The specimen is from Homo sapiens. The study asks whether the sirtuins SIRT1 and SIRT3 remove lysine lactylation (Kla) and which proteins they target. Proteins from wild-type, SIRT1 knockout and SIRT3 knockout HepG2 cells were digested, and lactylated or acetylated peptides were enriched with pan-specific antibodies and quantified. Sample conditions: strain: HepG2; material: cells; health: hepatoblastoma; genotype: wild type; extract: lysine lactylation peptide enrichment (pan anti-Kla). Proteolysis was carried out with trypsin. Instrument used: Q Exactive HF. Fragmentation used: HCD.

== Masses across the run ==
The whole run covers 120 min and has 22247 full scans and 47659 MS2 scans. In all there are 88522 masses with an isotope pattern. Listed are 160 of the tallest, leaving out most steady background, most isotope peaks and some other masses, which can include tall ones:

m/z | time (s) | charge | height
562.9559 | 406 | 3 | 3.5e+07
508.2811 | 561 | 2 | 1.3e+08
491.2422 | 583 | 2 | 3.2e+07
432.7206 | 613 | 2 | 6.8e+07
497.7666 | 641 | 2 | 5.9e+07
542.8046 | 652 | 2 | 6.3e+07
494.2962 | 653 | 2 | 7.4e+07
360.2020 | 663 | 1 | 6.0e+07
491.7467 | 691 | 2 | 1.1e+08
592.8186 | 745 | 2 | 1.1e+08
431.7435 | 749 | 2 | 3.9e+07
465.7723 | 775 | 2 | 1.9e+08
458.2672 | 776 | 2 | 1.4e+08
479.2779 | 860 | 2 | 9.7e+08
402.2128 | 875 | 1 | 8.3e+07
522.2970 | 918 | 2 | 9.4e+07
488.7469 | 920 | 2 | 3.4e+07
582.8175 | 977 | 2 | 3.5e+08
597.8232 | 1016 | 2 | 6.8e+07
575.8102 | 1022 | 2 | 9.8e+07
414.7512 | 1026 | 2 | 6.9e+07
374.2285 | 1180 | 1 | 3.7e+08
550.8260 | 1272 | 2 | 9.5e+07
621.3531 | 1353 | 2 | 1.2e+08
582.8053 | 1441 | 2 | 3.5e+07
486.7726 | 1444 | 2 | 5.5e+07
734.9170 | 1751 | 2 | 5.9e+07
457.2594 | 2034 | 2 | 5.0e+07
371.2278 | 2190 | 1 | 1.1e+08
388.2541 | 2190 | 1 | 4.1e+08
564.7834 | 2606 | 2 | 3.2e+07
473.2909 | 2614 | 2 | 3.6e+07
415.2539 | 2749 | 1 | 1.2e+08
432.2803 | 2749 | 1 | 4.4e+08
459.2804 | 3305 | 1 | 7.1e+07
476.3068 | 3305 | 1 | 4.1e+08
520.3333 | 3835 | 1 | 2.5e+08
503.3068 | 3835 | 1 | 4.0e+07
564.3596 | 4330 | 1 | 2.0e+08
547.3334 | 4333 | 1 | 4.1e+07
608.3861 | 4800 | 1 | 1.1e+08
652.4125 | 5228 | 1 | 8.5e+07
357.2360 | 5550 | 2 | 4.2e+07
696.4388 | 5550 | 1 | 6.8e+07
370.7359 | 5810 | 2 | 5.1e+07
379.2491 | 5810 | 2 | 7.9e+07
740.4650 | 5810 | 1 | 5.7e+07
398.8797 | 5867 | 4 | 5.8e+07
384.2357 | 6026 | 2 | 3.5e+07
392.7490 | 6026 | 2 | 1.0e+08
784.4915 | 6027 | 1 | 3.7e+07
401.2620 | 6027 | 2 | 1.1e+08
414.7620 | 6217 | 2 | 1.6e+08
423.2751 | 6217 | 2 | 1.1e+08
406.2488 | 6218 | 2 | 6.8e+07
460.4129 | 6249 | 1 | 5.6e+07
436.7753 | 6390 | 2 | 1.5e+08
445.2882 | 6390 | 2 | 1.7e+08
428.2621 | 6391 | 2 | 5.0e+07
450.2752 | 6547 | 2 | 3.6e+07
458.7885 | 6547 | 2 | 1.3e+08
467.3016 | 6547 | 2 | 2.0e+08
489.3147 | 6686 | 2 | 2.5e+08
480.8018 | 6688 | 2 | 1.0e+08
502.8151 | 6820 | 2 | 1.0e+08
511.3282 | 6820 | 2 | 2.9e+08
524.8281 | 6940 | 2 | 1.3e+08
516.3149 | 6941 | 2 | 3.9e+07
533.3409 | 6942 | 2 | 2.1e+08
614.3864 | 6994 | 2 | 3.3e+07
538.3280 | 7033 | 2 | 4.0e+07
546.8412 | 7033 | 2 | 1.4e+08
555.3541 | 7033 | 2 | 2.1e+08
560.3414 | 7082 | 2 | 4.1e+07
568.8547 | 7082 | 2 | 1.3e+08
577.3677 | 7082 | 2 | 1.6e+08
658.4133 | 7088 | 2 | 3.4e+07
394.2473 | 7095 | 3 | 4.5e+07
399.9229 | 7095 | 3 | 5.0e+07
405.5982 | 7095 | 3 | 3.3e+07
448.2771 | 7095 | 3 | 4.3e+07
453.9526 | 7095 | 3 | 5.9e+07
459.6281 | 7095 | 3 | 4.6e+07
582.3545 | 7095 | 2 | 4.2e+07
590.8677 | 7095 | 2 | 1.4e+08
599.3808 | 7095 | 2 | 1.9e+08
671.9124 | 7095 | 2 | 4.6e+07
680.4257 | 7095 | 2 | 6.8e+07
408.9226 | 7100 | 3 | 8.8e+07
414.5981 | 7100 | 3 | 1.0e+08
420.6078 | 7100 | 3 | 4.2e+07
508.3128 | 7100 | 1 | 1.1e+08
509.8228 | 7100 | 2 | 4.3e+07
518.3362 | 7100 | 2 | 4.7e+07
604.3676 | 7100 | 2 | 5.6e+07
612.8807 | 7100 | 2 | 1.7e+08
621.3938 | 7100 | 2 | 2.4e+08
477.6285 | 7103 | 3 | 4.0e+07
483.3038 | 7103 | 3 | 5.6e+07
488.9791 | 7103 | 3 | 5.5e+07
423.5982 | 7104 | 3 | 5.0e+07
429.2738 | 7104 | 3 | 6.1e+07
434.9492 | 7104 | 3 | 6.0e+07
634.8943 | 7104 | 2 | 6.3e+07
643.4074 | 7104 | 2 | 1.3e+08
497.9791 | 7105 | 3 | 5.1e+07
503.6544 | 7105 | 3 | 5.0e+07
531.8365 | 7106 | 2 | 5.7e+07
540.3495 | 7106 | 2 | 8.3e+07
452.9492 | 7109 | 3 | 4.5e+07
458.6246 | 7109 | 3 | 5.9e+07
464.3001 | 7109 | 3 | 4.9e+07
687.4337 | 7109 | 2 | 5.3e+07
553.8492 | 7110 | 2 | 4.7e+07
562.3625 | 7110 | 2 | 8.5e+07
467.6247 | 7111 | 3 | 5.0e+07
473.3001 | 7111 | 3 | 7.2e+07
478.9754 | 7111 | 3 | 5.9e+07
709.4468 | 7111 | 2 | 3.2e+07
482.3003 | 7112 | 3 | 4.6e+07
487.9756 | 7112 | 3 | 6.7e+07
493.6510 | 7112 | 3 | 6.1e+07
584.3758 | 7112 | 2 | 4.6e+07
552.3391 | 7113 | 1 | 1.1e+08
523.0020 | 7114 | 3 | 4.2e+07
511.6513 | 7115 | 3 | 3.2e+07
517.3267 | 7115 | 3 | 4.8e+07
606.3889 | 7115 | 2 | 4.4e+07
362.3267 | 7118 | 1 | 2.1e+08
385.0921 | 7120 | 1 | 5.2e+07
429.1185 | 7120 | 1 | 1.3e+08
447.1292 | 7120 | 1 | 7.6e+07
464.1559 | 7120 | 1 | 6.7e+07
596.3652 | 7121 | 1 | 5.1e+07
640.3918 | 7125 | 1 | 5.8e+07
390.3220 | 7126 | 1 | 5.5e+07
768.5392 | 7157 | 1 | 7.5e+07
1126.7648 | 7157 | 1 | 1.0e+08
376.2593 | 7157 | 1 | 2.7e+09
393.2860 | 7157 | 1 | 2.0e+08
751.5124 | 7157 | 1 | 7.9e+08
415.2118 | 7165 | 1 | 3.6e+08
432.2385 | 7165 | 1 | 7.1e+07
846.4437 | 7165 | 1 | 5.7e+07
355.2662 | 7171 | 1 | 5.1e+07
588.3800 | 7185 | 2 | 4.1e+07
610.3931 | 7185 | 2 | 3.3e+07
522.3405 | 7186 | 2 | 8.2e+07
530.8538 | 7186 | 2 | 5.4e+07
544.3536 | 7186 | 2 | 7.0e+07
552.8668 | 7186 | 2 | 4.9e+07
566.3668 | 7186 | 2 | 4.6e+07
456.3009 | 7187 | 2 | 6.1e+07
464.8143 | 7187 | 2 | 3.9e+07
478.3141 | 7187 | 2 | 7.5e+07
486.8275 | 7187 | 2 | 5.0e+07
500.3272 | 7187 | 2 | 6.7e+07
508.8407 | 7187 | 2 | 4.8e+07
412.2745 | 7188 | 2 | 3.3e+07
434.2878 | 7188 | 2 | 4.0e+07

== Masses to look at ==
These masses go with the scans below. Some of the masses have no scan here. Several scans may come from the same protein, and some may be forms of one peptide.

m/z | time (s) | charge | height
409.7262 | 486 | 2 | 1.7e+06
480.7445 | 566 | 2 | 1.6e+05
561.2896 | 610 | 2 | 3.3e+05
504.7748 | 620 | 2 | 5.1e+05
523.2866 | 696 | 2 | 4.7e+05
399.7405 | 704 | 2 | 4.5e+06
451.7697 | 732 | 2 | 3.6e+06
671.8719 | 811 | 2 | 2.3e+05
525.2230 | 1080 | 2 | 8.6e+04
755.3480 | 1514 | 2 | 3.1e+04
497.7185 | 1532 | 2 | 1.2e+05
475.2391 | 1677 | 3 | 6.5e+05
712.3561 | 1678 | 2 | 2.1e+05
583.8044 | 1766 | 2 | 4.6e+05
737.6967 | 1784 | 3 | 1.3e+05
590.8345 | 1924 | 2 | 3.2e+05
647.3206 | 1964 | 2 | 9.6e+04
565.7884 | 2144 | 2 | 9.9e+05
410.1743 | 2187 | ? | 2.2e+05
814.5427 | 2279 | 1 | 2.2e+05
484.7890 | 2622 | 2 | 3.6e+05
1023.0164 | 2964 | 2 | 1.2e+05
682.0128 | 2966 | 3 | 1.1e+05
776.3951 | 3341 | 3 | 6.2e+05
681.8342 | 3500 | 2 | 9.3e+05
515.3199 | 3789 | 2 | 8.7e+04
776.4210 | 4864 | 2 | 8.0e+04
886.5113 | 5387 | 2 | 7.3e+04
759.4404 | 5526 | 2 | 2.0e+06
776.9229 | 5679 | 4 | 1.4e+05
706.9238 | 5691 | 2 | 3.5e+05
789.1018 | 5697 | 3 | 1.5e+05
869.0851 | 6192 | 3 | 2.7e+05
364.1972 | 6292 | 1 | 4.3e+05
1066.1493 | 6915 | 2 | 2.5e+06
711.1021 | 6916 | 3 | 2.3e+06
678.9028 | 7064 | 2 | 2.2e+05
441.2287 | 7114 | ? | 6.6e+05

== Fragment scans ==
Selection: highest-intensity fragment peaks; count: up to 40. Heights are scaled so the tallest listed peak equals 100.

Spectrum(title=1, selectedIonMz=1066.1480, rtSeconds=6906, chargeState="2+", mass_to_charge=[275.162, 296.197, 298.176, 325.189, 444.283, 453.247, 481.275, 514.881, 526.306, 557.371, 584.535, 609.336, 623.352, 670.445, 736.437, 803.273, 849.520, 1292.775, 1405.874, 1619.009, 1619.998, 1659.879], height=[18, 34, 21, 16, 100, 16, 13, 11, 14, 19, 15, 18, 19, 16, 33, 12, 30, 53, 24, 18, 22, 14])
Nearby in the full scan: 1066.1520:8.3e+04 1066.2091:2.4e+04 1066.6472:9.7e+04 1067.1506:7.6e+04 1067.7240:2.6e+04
Fragment assignments:
b3-H2O: 296.197
int(PK(+72.02)): 298.176
int(LPN): 325.189
y3: 444.283
int(PNIQ): 453.247
y4: 557.371
b7-H2O: 609.336
int(PNIQAV): 623.352
y5: 670.445
y11: 1292.775
y12: 1405.874
y15: 1619.009
Putative peptide: VTIAQGGVLPNIQAVLLPK(+72.02)K
How sure: low
Protein: Histone H2AX (H2AX, P16104) (or a close relative), if the peptide is right

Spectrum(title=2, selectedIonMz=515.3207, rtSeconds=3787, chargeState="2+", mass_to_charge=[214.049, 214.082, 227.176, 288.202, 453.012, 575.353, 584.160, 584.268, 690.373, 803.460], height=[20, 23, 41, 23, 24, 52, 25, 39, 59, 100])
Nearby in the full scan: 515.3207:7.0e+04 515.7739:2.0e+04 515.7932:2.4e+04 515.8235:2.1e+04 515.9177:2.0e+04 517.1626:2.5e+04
Fragment assignments:
b2: 227.176
y4: 575.353
y5: 690.373
y6: 803.460
Putative peptide: ILLDVK(+72.02)TR
How sure: low
Protein: Keratin, type I cytoskeletal 17 (KRT17, Q04695) (or a close relative), a common contaminant, if the peptide is right

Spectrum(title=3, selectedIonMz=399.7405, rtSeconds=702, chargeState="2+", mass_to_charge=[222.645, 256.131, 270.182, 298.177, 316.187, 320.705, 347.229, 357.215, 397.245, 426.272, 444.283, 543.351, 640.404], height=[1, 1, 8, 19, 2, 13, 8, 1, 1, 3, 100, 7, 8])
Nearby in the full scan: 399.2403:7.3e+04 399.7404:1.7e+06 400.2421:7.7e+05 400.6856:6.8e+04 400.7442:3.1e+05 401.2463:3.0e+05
Fragment assignments:
b3: 256.131
int(PK(+72.02)-CO): 270.182
int(PK(+72.02)): 298.177
y5++: 320.705
y2: 347.229
int(VPK(+72.02)): 397.245
y3-H2O: 426.272
y3: 444.283
y4: 543.351
y5: 640.404
Putative peptide: SAPVPK(+72.02)K
How sure: medium
Protein: Histone H2B type 1-M (H2BC14, Q99879) (or a close relative), if the peptide is right

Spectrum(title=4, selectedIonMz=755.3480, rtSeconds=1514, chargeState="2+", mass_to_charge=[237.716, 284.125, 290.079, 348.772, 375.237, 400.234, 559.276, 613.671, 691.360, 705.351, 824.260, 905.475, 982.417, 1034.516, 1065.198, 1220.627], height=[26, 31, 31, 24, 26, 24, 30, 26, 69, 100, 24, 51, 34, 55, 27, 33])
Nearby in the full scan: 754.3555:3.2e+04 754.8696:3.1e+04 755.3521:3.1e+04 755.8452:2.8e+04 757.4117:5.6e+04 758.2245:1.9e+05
Fragment assignments:
b2: 290.079
y3: 375.237
y7: 705.351
y8: 905.475
y9: 1034.516
y11: 1220.627
Putative peptide: EC(+57.02)SVEK(+72.02)GTGDSLR
How sure: low
Protein: Serine/arginine-rich splicing factor 11 (SRSF11, Q05519), if the peptide is right

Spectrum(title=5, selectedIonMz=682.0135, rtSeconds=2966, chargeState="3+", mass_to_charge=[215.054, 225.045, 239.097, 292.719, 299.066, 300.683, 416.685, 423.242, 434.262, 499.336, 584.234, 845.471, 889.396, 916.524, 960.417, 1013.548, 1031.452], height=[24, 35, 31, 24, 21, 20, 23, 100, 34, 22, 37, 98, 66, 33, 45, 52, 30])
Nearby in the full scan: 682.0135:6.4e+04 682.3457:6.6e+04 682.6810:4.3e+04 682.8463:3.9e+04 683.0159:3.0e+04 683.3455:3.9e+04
Fragment assignments:
y7++: 423.242
y3: 434.262
y7: 845.471
b9: 889.396
y8: 916.524
b10: 960.417
y9: 1013.548
b11: 1031.452
Putative peptide: APPTAC(+57.02)YAGAAPAPSQVK(+72.02)SK
How sure: low
Protein: CCAAT/enhancer-binding protein beta (CEBPB, P17676), if the peptide is right

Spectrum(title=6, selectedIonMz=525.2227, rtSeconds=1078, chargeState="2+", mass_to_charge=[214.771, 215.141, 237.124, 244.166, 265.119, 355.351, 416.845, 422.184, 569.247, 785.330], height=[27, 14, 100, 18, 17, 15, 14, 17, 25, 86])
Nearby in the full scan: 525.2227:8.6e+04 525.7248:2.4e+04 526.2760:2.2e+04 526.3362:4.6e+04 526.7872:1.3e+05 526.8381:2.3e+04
Fragment assignments:
a2: 237.124
b2: 265.119
y3: 422.184
y4: 569.247
y6: 785.330
Putative peptide: TYSEFC(+57.02)SR
How sure: fairly high
Protein: Rho guanine nucleotide exchange factor 2 (ARHGEF2, Q92974)

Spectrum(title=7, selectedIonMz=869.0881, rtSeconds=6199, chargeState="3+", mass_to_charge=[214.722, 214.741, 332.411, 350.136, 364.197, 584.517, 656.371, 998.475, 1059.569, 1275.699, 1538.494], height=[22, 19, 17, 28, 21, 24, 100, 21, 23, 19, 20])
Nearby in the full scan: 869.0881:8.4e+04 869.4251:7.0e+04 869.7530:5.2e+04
Fragment assignments:
b3: 350.136
y5: 656.371
y17++: 998.475
y9: 1059.569
Putative peptide: FSDLFSLAEEYEDSSTKPPK(+72.02)SR
How sure: very low
Protein: Integrator complex subunit 3 (INTS3, Q68E01), if the peptide is right

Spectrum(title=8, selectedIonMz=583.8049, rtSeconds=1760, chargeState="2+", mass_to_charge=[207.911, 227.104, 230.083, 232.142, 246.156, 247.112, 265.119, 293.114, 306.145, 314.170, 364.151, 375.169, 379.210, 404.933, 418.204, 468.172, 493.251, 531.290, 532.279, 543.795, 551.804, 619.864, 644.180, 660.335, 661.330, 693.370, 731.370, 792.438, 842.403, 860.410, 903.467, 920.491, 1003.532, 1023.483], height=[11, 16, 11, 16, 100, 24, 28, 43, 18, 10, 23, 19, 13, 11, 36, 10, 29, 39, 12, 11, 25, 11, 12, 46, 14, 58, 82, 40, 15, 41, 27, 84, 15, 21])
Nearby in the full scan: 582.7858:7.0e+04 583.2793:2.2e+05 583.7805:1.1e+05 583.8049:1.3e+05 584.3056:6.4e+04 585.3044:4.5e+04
Fragment assignments:
y2: 232.142
b2: 247.112
b3: 375.169
y3: 379.210
y4: 493.251
precursor-CH4SO++: 551.804
y5: 693.370
y6: 792.438
y7-NH3: 903.467
y7: 920.491
y8-CH4SO: 1003.532
Putative peptide: VM(+15.99)QVK(+72.02)NFGR
How sure: fairly high
Protein: Microfibrillar-associated protein 1 (MFAP1, P55081)

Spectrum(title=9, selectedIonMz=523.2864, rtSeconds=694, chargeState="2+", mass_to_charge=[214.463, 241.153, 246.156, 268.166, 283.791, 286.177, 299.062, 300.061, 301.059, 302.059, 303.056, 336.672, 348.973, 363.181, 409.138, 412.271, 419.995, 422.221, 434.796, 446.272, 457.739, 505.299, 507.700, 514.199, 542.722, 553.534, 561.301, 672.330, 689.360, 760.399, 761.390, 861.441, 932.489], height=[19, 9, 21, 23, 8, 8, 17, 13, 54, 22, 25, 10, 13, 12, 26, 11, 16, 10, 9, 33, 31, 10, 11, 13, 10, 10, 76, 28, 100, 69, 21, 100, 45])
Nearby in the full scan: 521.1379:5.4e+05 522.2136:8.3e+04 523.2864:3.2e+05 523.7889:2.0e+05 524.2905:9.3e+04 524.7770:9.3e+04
Fragment assignments:
y2: 246.156
b3-H2O: 268.166
b3: 286.177
y5-NH3++: 336.672
y7-H2O++: 422.221
y3: 446.272
y8-H2O++: 457.739
y4: 561.301
y5-NH3: 672.330
y5: 689.360
y6: 760.399
y7: 861.441
y8: 932.489
Putative peptide: LATAQDK(+72.02)AR
How sure: fairly high
Protein: Activator of basal transcription 1 (ABT1, Q9ULW3)

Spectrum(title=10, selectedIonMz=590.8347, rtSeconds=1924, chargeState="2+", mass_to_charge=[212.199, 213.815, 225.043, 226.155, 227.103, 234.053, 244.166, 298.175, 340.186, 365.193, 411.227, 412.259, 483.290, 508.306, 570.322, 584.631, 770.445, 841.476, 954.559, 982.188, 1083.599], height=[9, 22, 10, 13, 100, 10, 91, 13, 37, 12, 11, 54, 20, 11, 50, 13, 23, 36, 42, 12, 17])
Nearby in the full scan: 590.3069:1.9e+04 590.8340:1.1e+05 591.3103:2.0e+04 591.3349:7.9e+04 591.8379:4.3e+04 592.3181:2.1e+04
Fragment assignments:
y2-H2O: 226.155
b2: 227.103
y2: 244.166
y3-NH3: 298.175
b3: 340.186
b4: 411.227
y4: 412.259
y5: 483.290
y6: 570.322
y7: 770.445
y8: 841.476
y9: 954.559
y10: 1083.599
Putative peptide: PELAK(+72.02)SAPAPK
How sure: fairly high
Protein: Histone H2B type 1-L (H2BC13, Q99880)

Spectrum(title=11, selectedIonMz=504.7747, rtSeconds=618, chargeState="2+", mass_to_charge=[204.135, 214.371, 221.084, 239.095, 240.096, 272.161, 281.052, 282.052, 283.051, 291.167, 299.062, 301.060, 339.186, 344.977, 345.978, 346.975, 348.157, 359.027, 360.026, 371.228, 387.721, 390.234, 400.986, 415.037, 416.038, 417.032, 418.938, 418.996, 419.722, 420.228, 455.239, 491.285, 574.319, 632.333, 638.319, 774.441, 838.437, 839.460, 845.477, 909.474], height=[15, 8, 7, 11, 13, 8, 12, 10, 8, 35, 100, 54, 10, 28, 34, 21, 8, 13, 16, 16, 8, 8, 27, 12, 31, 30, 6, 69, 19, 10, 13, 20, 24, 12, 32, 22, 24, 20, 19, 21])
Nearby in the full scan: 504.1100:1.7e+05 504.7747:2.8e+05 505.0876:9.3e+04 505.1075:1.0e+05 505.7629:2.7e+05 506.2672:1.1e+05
Fragment assignments:
y2: 204.135
y3: 291.167
int(M(+15.99)TV): 348.157
b3: 371.228
y7-CH4SO++: 387.721
y4: 390.234
y7++: 419.722
y8++: 455.239
y5: 491.285
y6-CH4SO: 574.319
y6: 638.319
y7-CH4SO: 774.441
y7: 838.437
y8-CH4SO: 845.477
y8: 909.474
Putative peptide: VAK(+72.02)M(+15.99)TVSGK
How sure: medium
Protein: HBS1-like protein (HBS1L, Q9Y450), if the peptide is right

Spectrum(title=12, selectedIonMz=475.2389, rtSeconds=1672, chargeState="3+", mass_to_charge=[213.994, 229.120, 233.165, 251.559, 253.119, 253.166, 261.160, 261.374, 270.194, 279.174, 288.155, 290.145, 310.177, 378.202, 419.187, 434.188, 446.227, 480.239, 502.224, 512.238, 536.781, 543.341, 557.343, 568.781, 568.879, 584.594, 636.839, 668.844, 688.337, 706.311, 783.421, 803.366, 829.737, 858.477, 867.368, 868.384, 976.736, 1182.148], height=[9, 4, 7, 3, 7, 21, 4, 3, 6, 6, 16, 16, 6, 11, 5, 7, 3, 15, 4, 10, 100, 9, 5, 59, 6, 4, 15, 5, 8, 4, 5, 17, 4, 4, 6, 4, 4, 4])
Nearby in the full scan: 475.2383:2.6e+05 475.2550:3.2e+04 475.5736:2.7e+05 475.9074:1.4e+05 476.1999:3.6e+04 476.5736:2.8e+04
Fragment assignments:
b4++: 279.174
b2: 288.155
y2: 290.145
y3: 419.187
y7++: 434.188
y10+++: 446.227
y8-CH4SO++: 480.239
y4-CH4SO: 502.224
y8++: 512.238
y9-CH4SO++: 536.781
b4: 557.343
y9++: 568.781
y10-CH4SO++: 636.839
y10++: 668.844
y6-CH4SO: 706.311
y7-CH4SO: 803.366
b7: 858.477
y7: 867.368
Putative peptide: SK(+72.02)LRPGFM(+15.99)EDR
How sure: fairly high
Protein: DBIRD complex subunit ZNF326 (ZNF326, Q5BKZ1)

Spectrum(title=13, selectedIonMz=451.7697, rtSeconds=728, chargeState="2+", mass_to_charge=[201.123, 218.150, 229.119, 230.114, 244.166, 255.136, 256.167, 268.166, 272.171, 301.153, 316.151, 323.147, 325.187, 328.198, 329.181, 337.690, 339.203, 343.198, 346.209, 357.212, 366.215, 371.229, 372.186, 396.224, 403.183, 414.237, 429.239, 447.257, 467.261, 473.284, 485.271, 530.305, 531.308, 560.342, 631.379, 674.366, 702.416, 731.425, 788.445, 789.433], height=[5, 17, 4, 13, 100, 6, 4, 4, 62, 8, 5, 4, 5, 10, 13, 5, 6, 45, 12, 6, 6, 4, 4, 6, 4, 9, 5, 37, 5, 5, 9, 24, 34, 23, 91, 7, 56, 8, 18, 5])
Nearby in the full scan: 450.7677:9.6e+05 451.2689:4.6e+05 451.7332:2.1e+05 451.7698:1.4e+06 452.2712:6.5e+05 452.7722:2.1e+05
Fragment assignments:
y2-NH3: 201.123
y2: 218.150
int(TQ): 230.114
a2: 244.166
b2-NH3: 255.136
int(AAL): 256.167
int(TQA): 301.153
b3-H2O: 325.187
y3-H2O: 328.198
y3-NH3: 329.181
b3: 343.198
y3: 346.209
int(AALT): 357.212
int(ALTQ): 414.237
y4: 447.257
y5: 560.342
y6: 631.379
y7: 702.416
Putative peptide: K(+72.02)AALTQAK
How sure: fairly high
Protein: Splicing factor 45 (RBM17, Q96I25)

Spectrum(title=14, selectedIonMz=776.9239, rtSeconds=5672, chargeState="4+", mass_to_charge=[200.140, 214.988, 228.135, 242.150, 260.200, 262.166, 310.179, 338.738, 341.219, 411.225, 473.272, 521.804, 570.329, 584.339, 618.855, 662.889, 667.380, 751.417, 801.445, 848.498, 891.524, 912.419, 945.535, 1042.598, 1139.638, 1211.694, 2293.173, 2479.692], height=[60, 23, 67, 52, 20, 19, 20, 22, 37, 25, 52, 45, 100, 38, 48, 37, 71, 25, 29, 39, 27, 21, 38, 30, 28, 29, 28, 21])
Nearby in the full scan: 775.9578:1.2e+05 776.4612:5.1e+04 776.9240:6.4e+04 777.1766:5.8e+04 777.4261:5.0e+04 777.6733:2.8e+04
Fragment assignments:
b3: 242.150
y2: 260.200
int(PAEL): 411.225
y9++: 473.272
y10++: 521.804
b6: 570.329
y12++: 618.855
y13++: 667.380
y8: 848.498
y9: 945.535
y10: 1042.598
y11: 1139.638
Putative peptide: LGAAK(+72.02)GALHPGC(+57.02)FAPLHPPPPPPPPPAELK as its M+1 isotope
How sure: low
Protein: CCAAT/enhancer-binding protein beta (CEBPB, P17676), if the peptide is right

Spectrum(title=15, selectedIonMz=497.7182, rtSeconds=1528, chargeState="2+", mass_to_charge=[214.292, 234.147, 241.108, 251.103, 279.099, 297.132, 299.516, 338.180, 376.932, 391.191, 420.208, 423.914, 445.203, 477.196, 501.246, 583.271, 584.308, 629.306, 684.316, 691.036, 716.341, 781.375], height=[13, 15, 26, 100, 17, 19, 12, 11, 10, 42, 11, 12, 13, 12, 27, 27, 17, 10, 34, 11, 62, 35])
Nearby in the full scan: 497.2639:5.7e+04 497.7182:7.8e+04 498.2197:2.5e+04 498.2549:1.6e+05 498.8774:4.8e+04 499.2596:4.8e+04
Fragment assignments:
a2: 251.103
b2: 279.099
y2: 338.180
y3: 501.246
y4: 629.306
y5: 716.341
Putative peptide: DYSQYYR
How sure: fairly high
Protein: Keratin, type I cytoskeletal 17 (KRT17, Q04695) (or a close relative), a common contaminant

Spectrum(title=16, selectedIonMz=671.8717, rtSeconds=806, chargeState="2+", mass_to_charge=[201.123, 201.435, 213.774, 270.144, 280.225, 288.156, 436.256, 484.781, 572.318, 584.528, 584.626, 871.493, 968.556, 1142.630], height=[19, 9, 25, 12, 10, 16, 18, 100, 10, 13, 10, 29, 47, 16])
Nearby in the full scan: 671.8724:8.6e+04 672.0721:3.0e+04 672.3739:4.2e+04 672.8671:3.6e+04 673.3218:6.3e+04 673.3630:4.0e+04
Fragment assignments:
b2: 201.123
b3-H2O: 270.144
b3: 288.156
y7++: 436.256
y8++: 484.781
y7: 871.493
y8: 968.556
y10: 1142.630
Putative peptide: SLSSPPSSK(+72.02)RPK
How sure: very low
Protein: Nuclear factor 1 B-type (NFIB, O00712), if the peptide is right

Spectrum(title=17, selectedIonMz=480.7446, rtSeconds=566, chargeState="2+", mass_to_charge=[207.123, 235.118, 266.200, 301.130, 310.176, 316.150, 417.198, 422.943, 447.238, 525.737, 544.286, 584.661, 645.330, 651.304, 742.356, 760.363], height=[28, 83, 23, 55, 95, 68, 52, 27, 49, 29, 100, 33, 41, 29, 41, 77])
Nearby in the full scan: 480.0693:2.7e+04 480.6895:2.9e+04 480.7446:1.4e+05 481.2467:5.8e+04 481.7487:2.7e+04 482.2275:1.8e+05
Fragment assignments:
int(PH-CO): 207.123
int(PH): 235.118
int(HY): 301.130
y2: 310.176
b2: 316.150
b3: 417.198
y3: 447.238
y4: 544.286
y5: 645.330
b5: 651.304
y6-H2O: 742.356
y6: 760.363
Putative peptide: K(+72.02)DTPHYK
How sure: fairly high
Protein: Protein scribble homolog (SCRIB, Q14160)

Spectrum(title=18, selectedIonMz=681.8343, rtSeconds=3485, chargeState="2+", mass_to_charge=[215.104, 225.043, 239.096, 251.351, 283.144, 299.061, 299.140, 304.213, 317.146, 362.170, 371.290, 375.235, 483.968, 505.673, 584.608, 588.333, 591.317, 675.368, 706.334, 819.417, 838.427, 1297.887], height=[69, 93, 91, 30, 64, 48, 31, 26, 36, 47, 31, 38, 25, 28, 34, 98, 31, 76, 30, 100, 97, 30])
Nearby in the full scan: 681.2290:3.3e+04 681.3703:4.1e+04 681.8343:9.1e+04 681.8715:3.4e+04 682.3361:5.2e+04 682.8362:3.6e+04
Fragment assignments:
b2: 215.104
b3: 362.170
y5: 588.333
y6: 675.368
y7: 838.427
Putative peptide: DVFYYSPSGK(+72.02)K
How sure: fairly high
Protein: Methyl-CpG-binding domain protein 3 (MBD3, O95983)

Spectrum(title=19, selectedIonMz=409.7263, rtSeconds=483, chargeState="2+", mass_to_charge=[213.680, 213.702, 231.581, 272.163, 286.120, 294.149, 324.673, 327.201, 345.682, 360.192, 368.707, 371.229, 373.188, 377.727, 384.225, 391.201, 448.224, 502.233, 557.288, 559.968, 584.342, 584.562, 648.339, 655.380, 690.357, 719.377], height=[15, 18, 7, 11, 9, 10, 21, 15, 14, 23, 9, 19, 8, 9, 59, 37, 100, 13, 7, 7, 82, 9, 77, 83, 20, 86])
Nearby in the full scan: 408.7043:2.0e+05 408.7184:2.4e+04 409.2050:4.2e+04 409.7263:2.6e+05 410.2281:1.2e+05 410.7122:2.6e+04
Fragment assignments:
int(AK(+72.02)): 272.163
y2: 294.149
y5++: 324.673
y3-CH4SO: 327.201
y6++: 360.192
b3: 371.229
y3-H2O: 373.188
precursor-CH4SO++: 377.727
y4-CH4SO: 384.225
y3: 391.201
y4: 448.224
int(K(+72.02)GPM(+15.99)): 502.233
y5-CH4SO: 584.342
y5: 648.339
y6-CH4SO: 655.380
y6: 719.377
Putative peptide: VAK(+72.02)GPM(+15.99)K
How sure: fairly high
Protein: N-terminal kinase-like protein (SCYL1, Q96KG9)

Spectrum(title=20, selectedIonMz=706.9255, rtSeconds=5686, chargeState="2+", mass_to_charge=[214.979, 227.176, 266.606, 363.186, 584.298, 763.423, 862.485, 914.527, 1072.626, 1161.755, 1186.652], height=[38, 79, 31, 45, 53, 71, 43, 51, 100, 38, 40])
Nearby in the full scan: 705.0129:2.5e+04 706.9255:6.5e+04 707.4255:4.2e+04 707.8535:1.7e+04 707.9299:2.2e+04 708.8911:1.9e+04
Fragment assignments:
b2: 227.176
y3: 363.186
y6: 763.423
y7: 862.485
y9: 1072.626
y10: 1186.652
Putative peptide: LLNPLVSK(+72.02)ISEK
How sure: low
Protein: Nucleolar protein 10 (NOL10, Q9BSC4), if the peptide is right

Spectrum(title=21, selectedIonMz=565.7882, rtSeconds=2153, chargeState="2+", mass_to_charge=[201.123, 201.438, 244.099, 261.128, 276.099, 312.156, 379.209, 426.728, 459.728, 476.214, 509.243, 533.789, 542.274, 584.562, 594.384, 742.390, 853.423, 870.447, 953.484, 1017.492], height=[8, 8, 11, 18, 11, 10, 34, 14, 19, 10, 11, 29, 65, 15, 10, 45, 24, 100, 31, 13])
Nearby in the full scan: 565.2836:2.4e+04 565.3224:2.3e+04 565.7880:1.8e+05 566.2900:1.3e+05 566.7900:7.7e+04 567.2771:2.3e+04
Fragment assignments:
b2: 261.128
y3: 379.209
y7++: 509.243
precursor-CH4SO++: 533.789
y4: 542.274
y5: 742.390
y6-NH3: 853.423
y6: 870.447
y7-CH4SO: 953.484
y7: 1017.492
Putative peptide: IM(+15.99)QK(+72.02)YGFR
How sure: fairly high
Protein: Splicing factor 45 (RBM17, Q96I25)

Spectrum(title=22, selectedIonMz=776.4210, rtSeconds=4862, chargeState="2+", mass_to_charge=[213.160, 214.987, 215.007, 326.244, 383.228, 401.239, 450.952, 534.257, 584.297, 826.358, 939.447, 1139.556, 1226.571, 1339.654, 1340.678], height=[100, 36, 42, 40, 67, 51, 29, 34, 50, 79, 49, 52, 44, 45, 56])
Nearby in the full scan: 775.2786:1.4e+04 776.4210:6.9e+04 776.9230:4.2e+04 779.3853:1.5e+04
Fragment assignments:
b2: 213.160
b3: 326.244
int(LSK(+72.02)-H2O): 383.228
int(LSK(+72.02)): 401.239
y5: 534.257
y7: 826.358
y8: 939.447
y9: 1139.556
y10: 1226.571
y11: 1339.654
Putative peptide: LVLSK(+72.02)LYEEGSNK
How sure: fairly high
Protein: Proteasome subunit alpha type-3 (PSMA3, P25788)

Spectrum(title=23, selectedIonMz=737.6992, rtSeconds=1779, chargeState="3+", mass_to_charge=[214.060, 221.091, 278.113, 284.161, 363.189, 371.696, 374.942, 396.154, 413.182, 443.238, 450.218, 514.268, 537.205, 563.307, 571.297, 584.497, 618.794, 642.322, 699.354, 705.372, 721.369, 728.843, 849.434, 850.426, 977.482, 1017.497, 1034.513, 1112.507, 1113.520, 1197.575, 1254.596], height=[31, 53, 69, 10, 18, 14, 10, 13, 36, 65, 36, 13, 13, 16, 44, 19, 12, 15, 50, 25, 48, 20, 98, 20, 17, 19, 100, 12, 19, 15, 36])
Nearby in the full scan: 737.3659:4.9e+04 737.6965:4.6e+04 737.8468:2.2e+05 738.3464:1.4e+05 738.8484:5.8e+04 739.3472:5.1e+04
Fragment assignments:
y5: 443.238
y6: 514.268
y7: 571.297
y8: 642.322
y9: 699.354
y16: 1112.507
y16 isotope: 1113.520
y18: 1254.596
Putative peptide: GK(+72.02)GAAAAAAASGAAGGGGGGAGAGAPGGGR as its M+1 isotope
How sure: low
Protein: Integrator complex subunit 3 (INTS3, Q68E01), if the peptide is right

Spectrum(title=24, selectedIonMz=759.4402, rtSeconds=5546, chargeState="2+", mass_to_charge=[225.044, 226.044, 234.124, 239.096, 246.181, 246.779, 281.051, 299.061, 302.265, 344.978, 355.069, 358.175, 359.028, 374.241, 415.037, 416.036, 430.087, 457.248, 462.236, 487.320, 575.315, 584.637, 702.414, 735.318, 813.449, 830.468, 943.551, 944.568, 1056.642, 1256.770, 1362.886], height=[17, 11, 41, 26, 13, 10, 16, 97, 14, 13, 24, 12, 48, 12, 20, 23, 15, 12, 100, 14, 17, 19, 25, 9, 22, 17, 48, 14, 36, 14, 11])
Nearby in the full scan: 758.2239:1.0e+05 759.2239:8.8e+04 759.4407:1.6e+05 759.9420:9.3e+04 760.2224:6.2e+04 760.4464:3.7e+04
Fragment assignments:
a2: 234.124
y2: 246.181
y3: 374.241
b3: 462.236
y4: 487.320
b4: 575.315
y6: 702.414
y7-NH3: 813.449
y7: 830.468
y8: 943.551
y9: 1056.642
y10: 1256.770
Putative peptide: NFK(+72.02)LLQSQLQVK
How sure: fairly high
Protein: Splicing factor 45 (RBM17, Q96I25)

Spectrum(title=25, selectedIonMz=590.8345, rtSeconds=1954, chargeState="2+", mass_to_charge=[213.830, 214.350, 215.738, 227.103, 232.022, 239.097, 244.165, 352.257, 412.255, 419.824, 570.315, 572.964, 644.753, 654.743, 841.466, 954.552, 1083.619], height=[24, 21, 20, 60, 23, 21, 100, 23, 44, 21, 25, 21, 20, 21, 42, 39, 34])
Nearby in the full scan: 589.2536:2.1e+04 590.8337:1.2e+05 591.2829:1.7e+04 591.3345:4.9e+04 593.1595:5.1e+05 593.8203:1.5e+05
Same precursor as scan 10. The peaks in common include scan 10's b2, y2, y4, y6, y8, y9 and y10.
Fragment assignments:
b2: 227.103
y2: 244.165
y4: 412.255
y6: 570.315
y8: 841.466
y9: 954.552
y10: 1083.619
Putative peptide: PELAK(+72.02)SAPAPK
How sure: fairly high
Protein: Histone H2B type 1-L (H2BC13, Q99880)

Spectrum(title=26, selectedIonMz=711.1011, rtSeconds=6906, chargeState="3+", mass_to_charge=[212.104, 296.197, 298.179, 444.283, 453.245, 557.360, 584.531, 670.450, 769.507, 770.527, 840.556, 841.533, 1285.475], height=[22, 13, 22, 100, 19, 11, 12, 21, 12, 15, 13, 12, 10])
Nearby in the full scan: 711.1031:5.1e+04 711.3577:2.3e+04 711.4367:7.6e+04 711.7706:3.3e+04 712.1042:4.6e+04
Fragment assignments:
int(PN): 212.104
b3-H2O: 296.197
y3: 444.283
int(PNIQ): 453.245
y4: 557.360
y5: 670.450
y6: 769.507
y7: 840.556
Putative peptide: VTIAQGGVLPNIQAVLLPK(+72.02)K
How sure: low
Protein: Histone H2AX (H2AX, P16104) (or a close relative), if the peptide is right

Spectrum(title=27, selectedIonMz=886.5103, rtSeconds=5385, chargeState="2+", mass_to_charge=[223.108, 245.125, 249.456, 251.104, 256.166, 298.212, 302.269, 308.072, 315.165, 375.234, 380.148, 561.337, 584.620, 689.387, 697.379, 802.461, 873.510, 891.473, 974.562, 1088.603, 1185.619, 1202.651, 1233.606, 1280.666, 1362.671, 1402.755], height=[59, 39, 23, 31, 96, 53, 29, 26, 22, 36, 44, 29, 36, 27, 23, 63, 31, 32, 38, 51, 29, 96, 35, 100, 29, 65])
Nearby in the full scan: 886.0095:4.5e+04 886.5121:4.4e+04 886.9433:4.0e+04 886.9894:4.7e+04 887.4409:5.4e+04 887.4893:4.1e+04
Fragment assignments:
b3: 256.166
int(ALL): 298.212
int(K(+72.02)N): 315.165
y3: 375.234
y5: 561.337
y6: 689.387
y8: 873.510
y9: 974.562
y10: 1088.603
y11-NH3: 1185.619
y11: 1202.651
b12-NH3: 1280.666
y12: 1402.755
Putative peptide: AALLK(+72.02)NNTALQSVSLR as its M+1 isotope
How sure: fairly high
Protein: Rho guanine nucleotide exchange factor 2 (ARHGEF2, Q92974)

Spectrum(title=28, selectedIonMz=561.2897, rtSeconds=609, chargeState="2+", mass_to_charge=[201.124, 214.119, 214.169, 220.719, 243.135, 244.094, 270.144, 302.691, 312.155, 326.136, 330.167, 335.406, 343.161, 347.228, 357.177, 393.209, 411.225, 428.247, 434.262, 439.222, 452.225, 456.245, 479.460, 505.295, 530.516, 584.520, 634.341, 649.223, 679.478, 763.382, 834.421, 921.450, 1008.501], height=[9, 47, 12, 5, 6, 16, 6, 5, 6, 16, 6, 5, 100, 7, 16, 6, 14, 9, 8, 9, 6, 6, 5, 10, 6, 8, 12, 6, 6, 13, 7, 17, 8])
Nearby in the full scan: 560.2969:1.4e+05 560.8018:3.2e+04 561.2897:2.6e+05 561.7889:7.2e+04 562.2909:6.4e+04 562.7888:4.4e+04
Fragment assignments:
b2: 201.124
b3-H2O: 270.144
y2: 347.228
y3: 434.262
y8-H2O++: 452.225
y4: 505.295
y5: 634.341
y6: 763.382
y7: 834.421
y8: 921.450
y9: 1008.501
Putative peptide: LSSAEEASK(+72.02)K
How sure: fairly high
Protein: Protein FRA10AC1 (FRA10AC1, Q70Z53)

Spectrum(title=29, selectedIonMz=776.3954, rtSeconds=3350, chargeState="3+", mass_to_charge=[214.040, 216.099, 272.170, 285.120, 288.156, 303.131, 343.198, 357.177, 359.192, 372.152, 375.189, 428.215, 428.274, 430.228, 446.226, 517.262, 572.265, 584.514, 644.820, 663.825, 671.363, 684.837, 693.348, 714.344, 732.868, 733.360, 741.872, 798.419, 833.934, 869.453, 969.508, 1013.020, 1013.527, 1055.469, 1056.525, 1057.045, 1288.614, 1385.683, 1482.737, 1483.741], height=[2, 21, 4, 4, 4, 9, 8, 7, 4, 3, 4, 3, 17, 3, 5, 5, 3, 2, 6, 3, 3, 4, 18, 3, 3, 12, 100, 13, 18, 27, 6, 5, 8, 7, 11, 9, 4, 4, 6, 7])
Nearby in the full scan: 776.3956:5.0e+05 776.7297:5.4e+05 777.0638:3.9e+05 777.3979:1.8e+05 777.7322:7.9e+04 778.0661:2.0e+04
Fragment assignments:
b2: 216.099
y2: 272.170
b3-H2O: 285.120
int(SK(+72.02)): 288.156
b3: 303.131
int(K(+72.02)AA): 343.198
int(SSK(+72.02)-H2O): 357.177
int(SK(+72.02)A): 359.192
b4-H2O: 372.152
int(SSK(+72.02)): 375.189
y3: 428.274
int(SK(+72.02)AA): 430.228
int(SSK(+72.02)A): 446.226
b5-H2O: 572.265
y10++: 644.820
y5: 671.363
y11-NH3++: 684.837
y11++: 693.348
b7-H2O: 714.344
y12-H2O++: 732.868
y12-NH3++: 733.360
y12++: 741.872
y13++: 798.419
y14++: 833.934
y15++: 869.453
y16++: 969.508
y17++: 1013.020
y17++ isotope: 1013.527
y11: 1385.683
y12: 1482.737
y12 isotope: 1483.741
Putative peptide: SQSSK(+72.02)AAIPPPVYEEQDRPR
How sure: fairly high
Protein: Splicing factor 45 (RBM17, Q96I25)

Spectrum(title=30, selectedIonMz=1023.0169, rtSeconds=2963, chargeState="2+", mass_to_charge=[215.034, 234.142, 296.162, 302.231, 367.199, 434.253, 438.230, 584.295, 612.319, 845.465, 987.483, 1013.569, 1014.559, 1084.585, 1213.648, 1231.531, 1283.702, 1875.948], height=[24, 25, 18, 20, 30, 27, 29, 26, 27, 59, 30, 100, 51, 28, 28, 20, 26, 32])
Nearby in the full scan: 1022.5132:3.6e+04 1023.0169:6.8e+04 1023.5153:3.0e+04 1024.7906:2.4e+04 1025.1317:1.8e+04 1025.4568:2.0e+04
Fragment assignments:
y2: 234.142
b4: 367.199
y3: 434.253
b5: 438.230
y7: 845.465
y9: 1013.569
y10: 1084.585
y13: 1283.702
y18: 1875.948
Putative peptide: APPTAC(+57.02)YAGAAPAPSQVK(+72.02)SK as its M+1 isotope
How sure: low
Protein: CCAAT/enhancer-binding protein beta (CEBPB, P17676), if the peptide is right

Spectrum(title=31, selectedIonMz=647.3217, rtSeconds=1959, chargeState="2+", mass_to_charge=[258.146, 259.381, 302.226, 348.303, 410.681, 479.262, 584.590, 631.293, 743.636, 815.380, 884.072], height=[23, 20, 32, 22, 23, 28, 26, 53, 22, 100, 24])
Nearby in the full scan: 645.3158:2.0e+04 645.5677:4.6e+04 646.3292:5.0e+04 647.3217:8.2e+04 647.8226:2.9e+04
Fragment assignments:
y2-H2O: 258.146
b4: 479.262
y5: 631.293
y7: 815.380
Putative peptide: DLLHPSPEEEK
How sure: low
Protein: Small ribosomal subunit protein eS27 (RPS27, P42677), if the peptide is right

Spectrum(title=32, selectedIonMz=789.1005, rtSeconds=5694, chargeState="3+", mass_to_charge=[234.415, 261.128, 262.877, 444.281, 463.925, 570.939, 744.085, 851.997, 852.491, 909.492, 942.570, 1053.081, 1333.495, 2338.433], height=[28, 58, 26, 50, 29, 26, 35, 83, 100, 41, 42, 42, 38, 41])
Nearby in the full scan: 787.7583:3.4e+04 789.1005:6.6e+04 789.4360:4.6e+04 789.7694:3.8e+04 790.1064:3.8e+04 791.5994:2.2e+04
Fragment assignments:
b2: 261.128
y4: 444.281
y16++: 851.997
y16++ isotope: 852.491
y17++: 909.492
y10: 942.570
y20++: 1053.081
Putative peptide: LM(+15.99)STVDPK(+72.02)LNHVAAGLVSPSLK
How sure: low
Protein: Serine/arginine-rich splicing factor 11 (SRSF11, Q05519), if the peptide is right

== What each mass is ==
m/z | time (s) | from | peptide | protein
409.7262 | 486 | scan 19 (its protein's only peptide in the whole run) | VAK(+72.02)GPM(+15.99)K | SCYL1 (rests on one peptide)
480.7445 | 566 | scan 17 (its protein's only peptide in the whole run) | K(+72.02)DTPHYK | SCRIB (rests on one peptide)
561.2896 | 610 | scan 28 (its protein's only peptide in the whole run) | LSSAEEASK(+72.02)K | FRA10AC1 (rests on one peptide)
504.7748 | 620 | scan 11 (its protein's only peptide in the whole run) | VAK(+72.02)M(+15.99)TVSGK (uncertain) | HBS1L, if the peptide is right (rests on one peptide)
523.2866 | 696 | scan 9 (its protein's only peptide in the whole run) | LATAQDK(+72.02)AR | ABT1 (rests on one peptide)
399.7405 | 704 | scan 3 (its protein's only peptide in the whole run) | SAPVPK(+72.02)K (uncertain) | H2BC14 (or a close relative), if the peptide is right (rests on one peptide)
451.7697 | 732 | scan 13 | K(+72.02)AALTQAK | RBM17
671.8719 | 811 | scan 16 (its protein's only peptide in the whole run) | SLSSPPSSK(+72.02)RPK (only a guess) | NFIB, if the peptide is right (rests on one peptide)
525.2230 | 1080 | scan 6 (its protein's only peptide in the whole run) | TYSEFC(+57.02)SR | ARHGEF2 (rests on one peptide)
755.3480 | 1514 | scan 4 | EC(+57.02)SVEK(+72.02)GTGDSLR (only a guess) | SRSF11, if the peptide is right
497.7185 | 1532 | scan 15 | DYSQYYR | KRT17 (or a close relative), a contaminant
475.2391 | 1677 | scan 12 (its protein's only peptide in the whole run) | SK(+72.02)LRPGFM(+15.99)EDR | ZNF326 (rests on one peptide)
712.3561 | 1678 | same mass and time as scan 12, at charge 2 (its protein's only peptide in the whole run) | SK(+72.02)LRPGFM(+15.99)EDR | ZNF326 (rests on one peptide)
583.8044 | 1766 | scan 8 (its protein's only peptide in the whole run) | VM(+15.99)QVK(+72.02)NFGR | MFAP1 (rests on one peptide)
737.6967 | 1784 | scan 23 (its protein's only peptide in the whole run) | GK(+72.02)GAAAAAAASGAAGGGGGGAGAGAPGGGR as its M+1 isotope (only a guess) | INTS3, if the peptide is right (rests on one peptide)
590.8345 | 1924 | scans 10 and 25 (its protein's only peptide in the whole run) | PELAK(+72.02)SAPAPK | H2BC13 (rests on one peptide)
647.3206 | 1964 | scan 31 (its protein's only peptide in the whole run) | DLLHPSPEEEK (uncertain) | RPS27, if the peptide is right (rests on one peptide)
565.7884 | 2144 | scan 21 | IM(+15.99)QK(+72.02)YGFR | RBM17
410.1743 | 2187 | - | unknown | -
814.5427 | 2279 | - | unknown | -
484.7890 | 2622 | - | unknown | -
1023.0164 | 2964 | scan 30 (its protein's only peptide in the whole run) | APPTAC(+57.02)YAGAAPAPSQVK(+72.02)SK as its M+1 isotope (only a guess) | CEBPB, if the peptide is right (rests on one peptide)
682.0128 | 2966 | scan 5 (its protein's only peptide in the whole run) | APPTAC(+57.02)YAGAAPAPSQVK(+72.02)SK (only a guess) | CEBPB, if the peptide is right (rests on one peptide)
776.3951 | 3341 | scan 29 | SQSSK(+72.02)AAIPPPVYEEQDRPR | RBM17
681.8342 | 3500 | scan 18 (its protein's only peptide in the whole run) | DVFYYSPSGK(+72.02)K | MBD3 (rests on one peptide)
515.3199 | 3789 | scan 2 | ILLDVK(+72.02)TR (only a guess) | KRT17 (or a close relative), a contaminant, if the peptide is right
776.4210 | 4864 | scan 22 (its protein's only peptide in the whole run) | LVLSK(+72.02)LYEEGSNK | PSMA3 (rests on one peptide)
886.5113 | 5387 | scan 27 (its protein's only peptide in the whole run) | AALLK(+72.02)NNTALQSVSLR as its M+1 isotope | ARHGEF2 (rests on one peptide)
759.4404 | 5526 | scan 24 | NFK(+72.02)LLQSQLQVK | RBM17
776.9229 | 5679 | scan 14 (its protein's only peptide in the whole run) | LGAAK(+72.02)GALHPGC(+57.02)FAPLHPPPPPPPPPAELK as its M+1 isotope (only a guess) | CEBPB, if the peptide is right (rests on one peptide)
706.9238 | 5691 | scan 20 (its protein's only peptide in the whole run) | LLNPLVSK(+72.02)ISEK (only a guess) | NOL10, if the peptide is right (rests on one peptide)
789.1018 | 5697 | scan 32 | LM(+15.99)STVDPK(+72.02)LNHVAAGLVSPSLK (only a guess) | SRSF11, if the peptide is right
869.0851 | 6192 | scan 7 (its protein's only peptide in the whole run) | FSDLFSLAEEYEDSSTKPPK(+72.02)SR (only a guess) | INTS3, if the peptide is right (rests on one peptide)
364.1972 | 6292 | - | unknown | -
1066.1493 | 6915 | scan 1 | VTIAQGGVLPNIQAVLLPK(+72.02)K (only a guess) | H2AX (or a close relative), if the peptide is right
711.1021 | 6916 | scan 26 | VTIAQGGVLPNIQAVLLPK(+72.02)K (only a guess) | H2AX (or a close relative), if the peptide is right
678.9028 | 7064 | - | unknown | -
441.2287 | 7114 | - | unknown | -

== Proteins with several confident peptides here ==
- Scans 6 and 27: 2 peptides of Rho guanine nucleotide exchange factor 2 (ARHGEF2, Q92974). These scans cover residues 96-111 and 337-344 of its 986 residues.
- Scans 13, 21, 24 and 29: 4 peptides of Splicing factor 45 (RBM17, Q96I25). These scans cover residues 22-41, 202-221 and 242-249 of its 401 residues.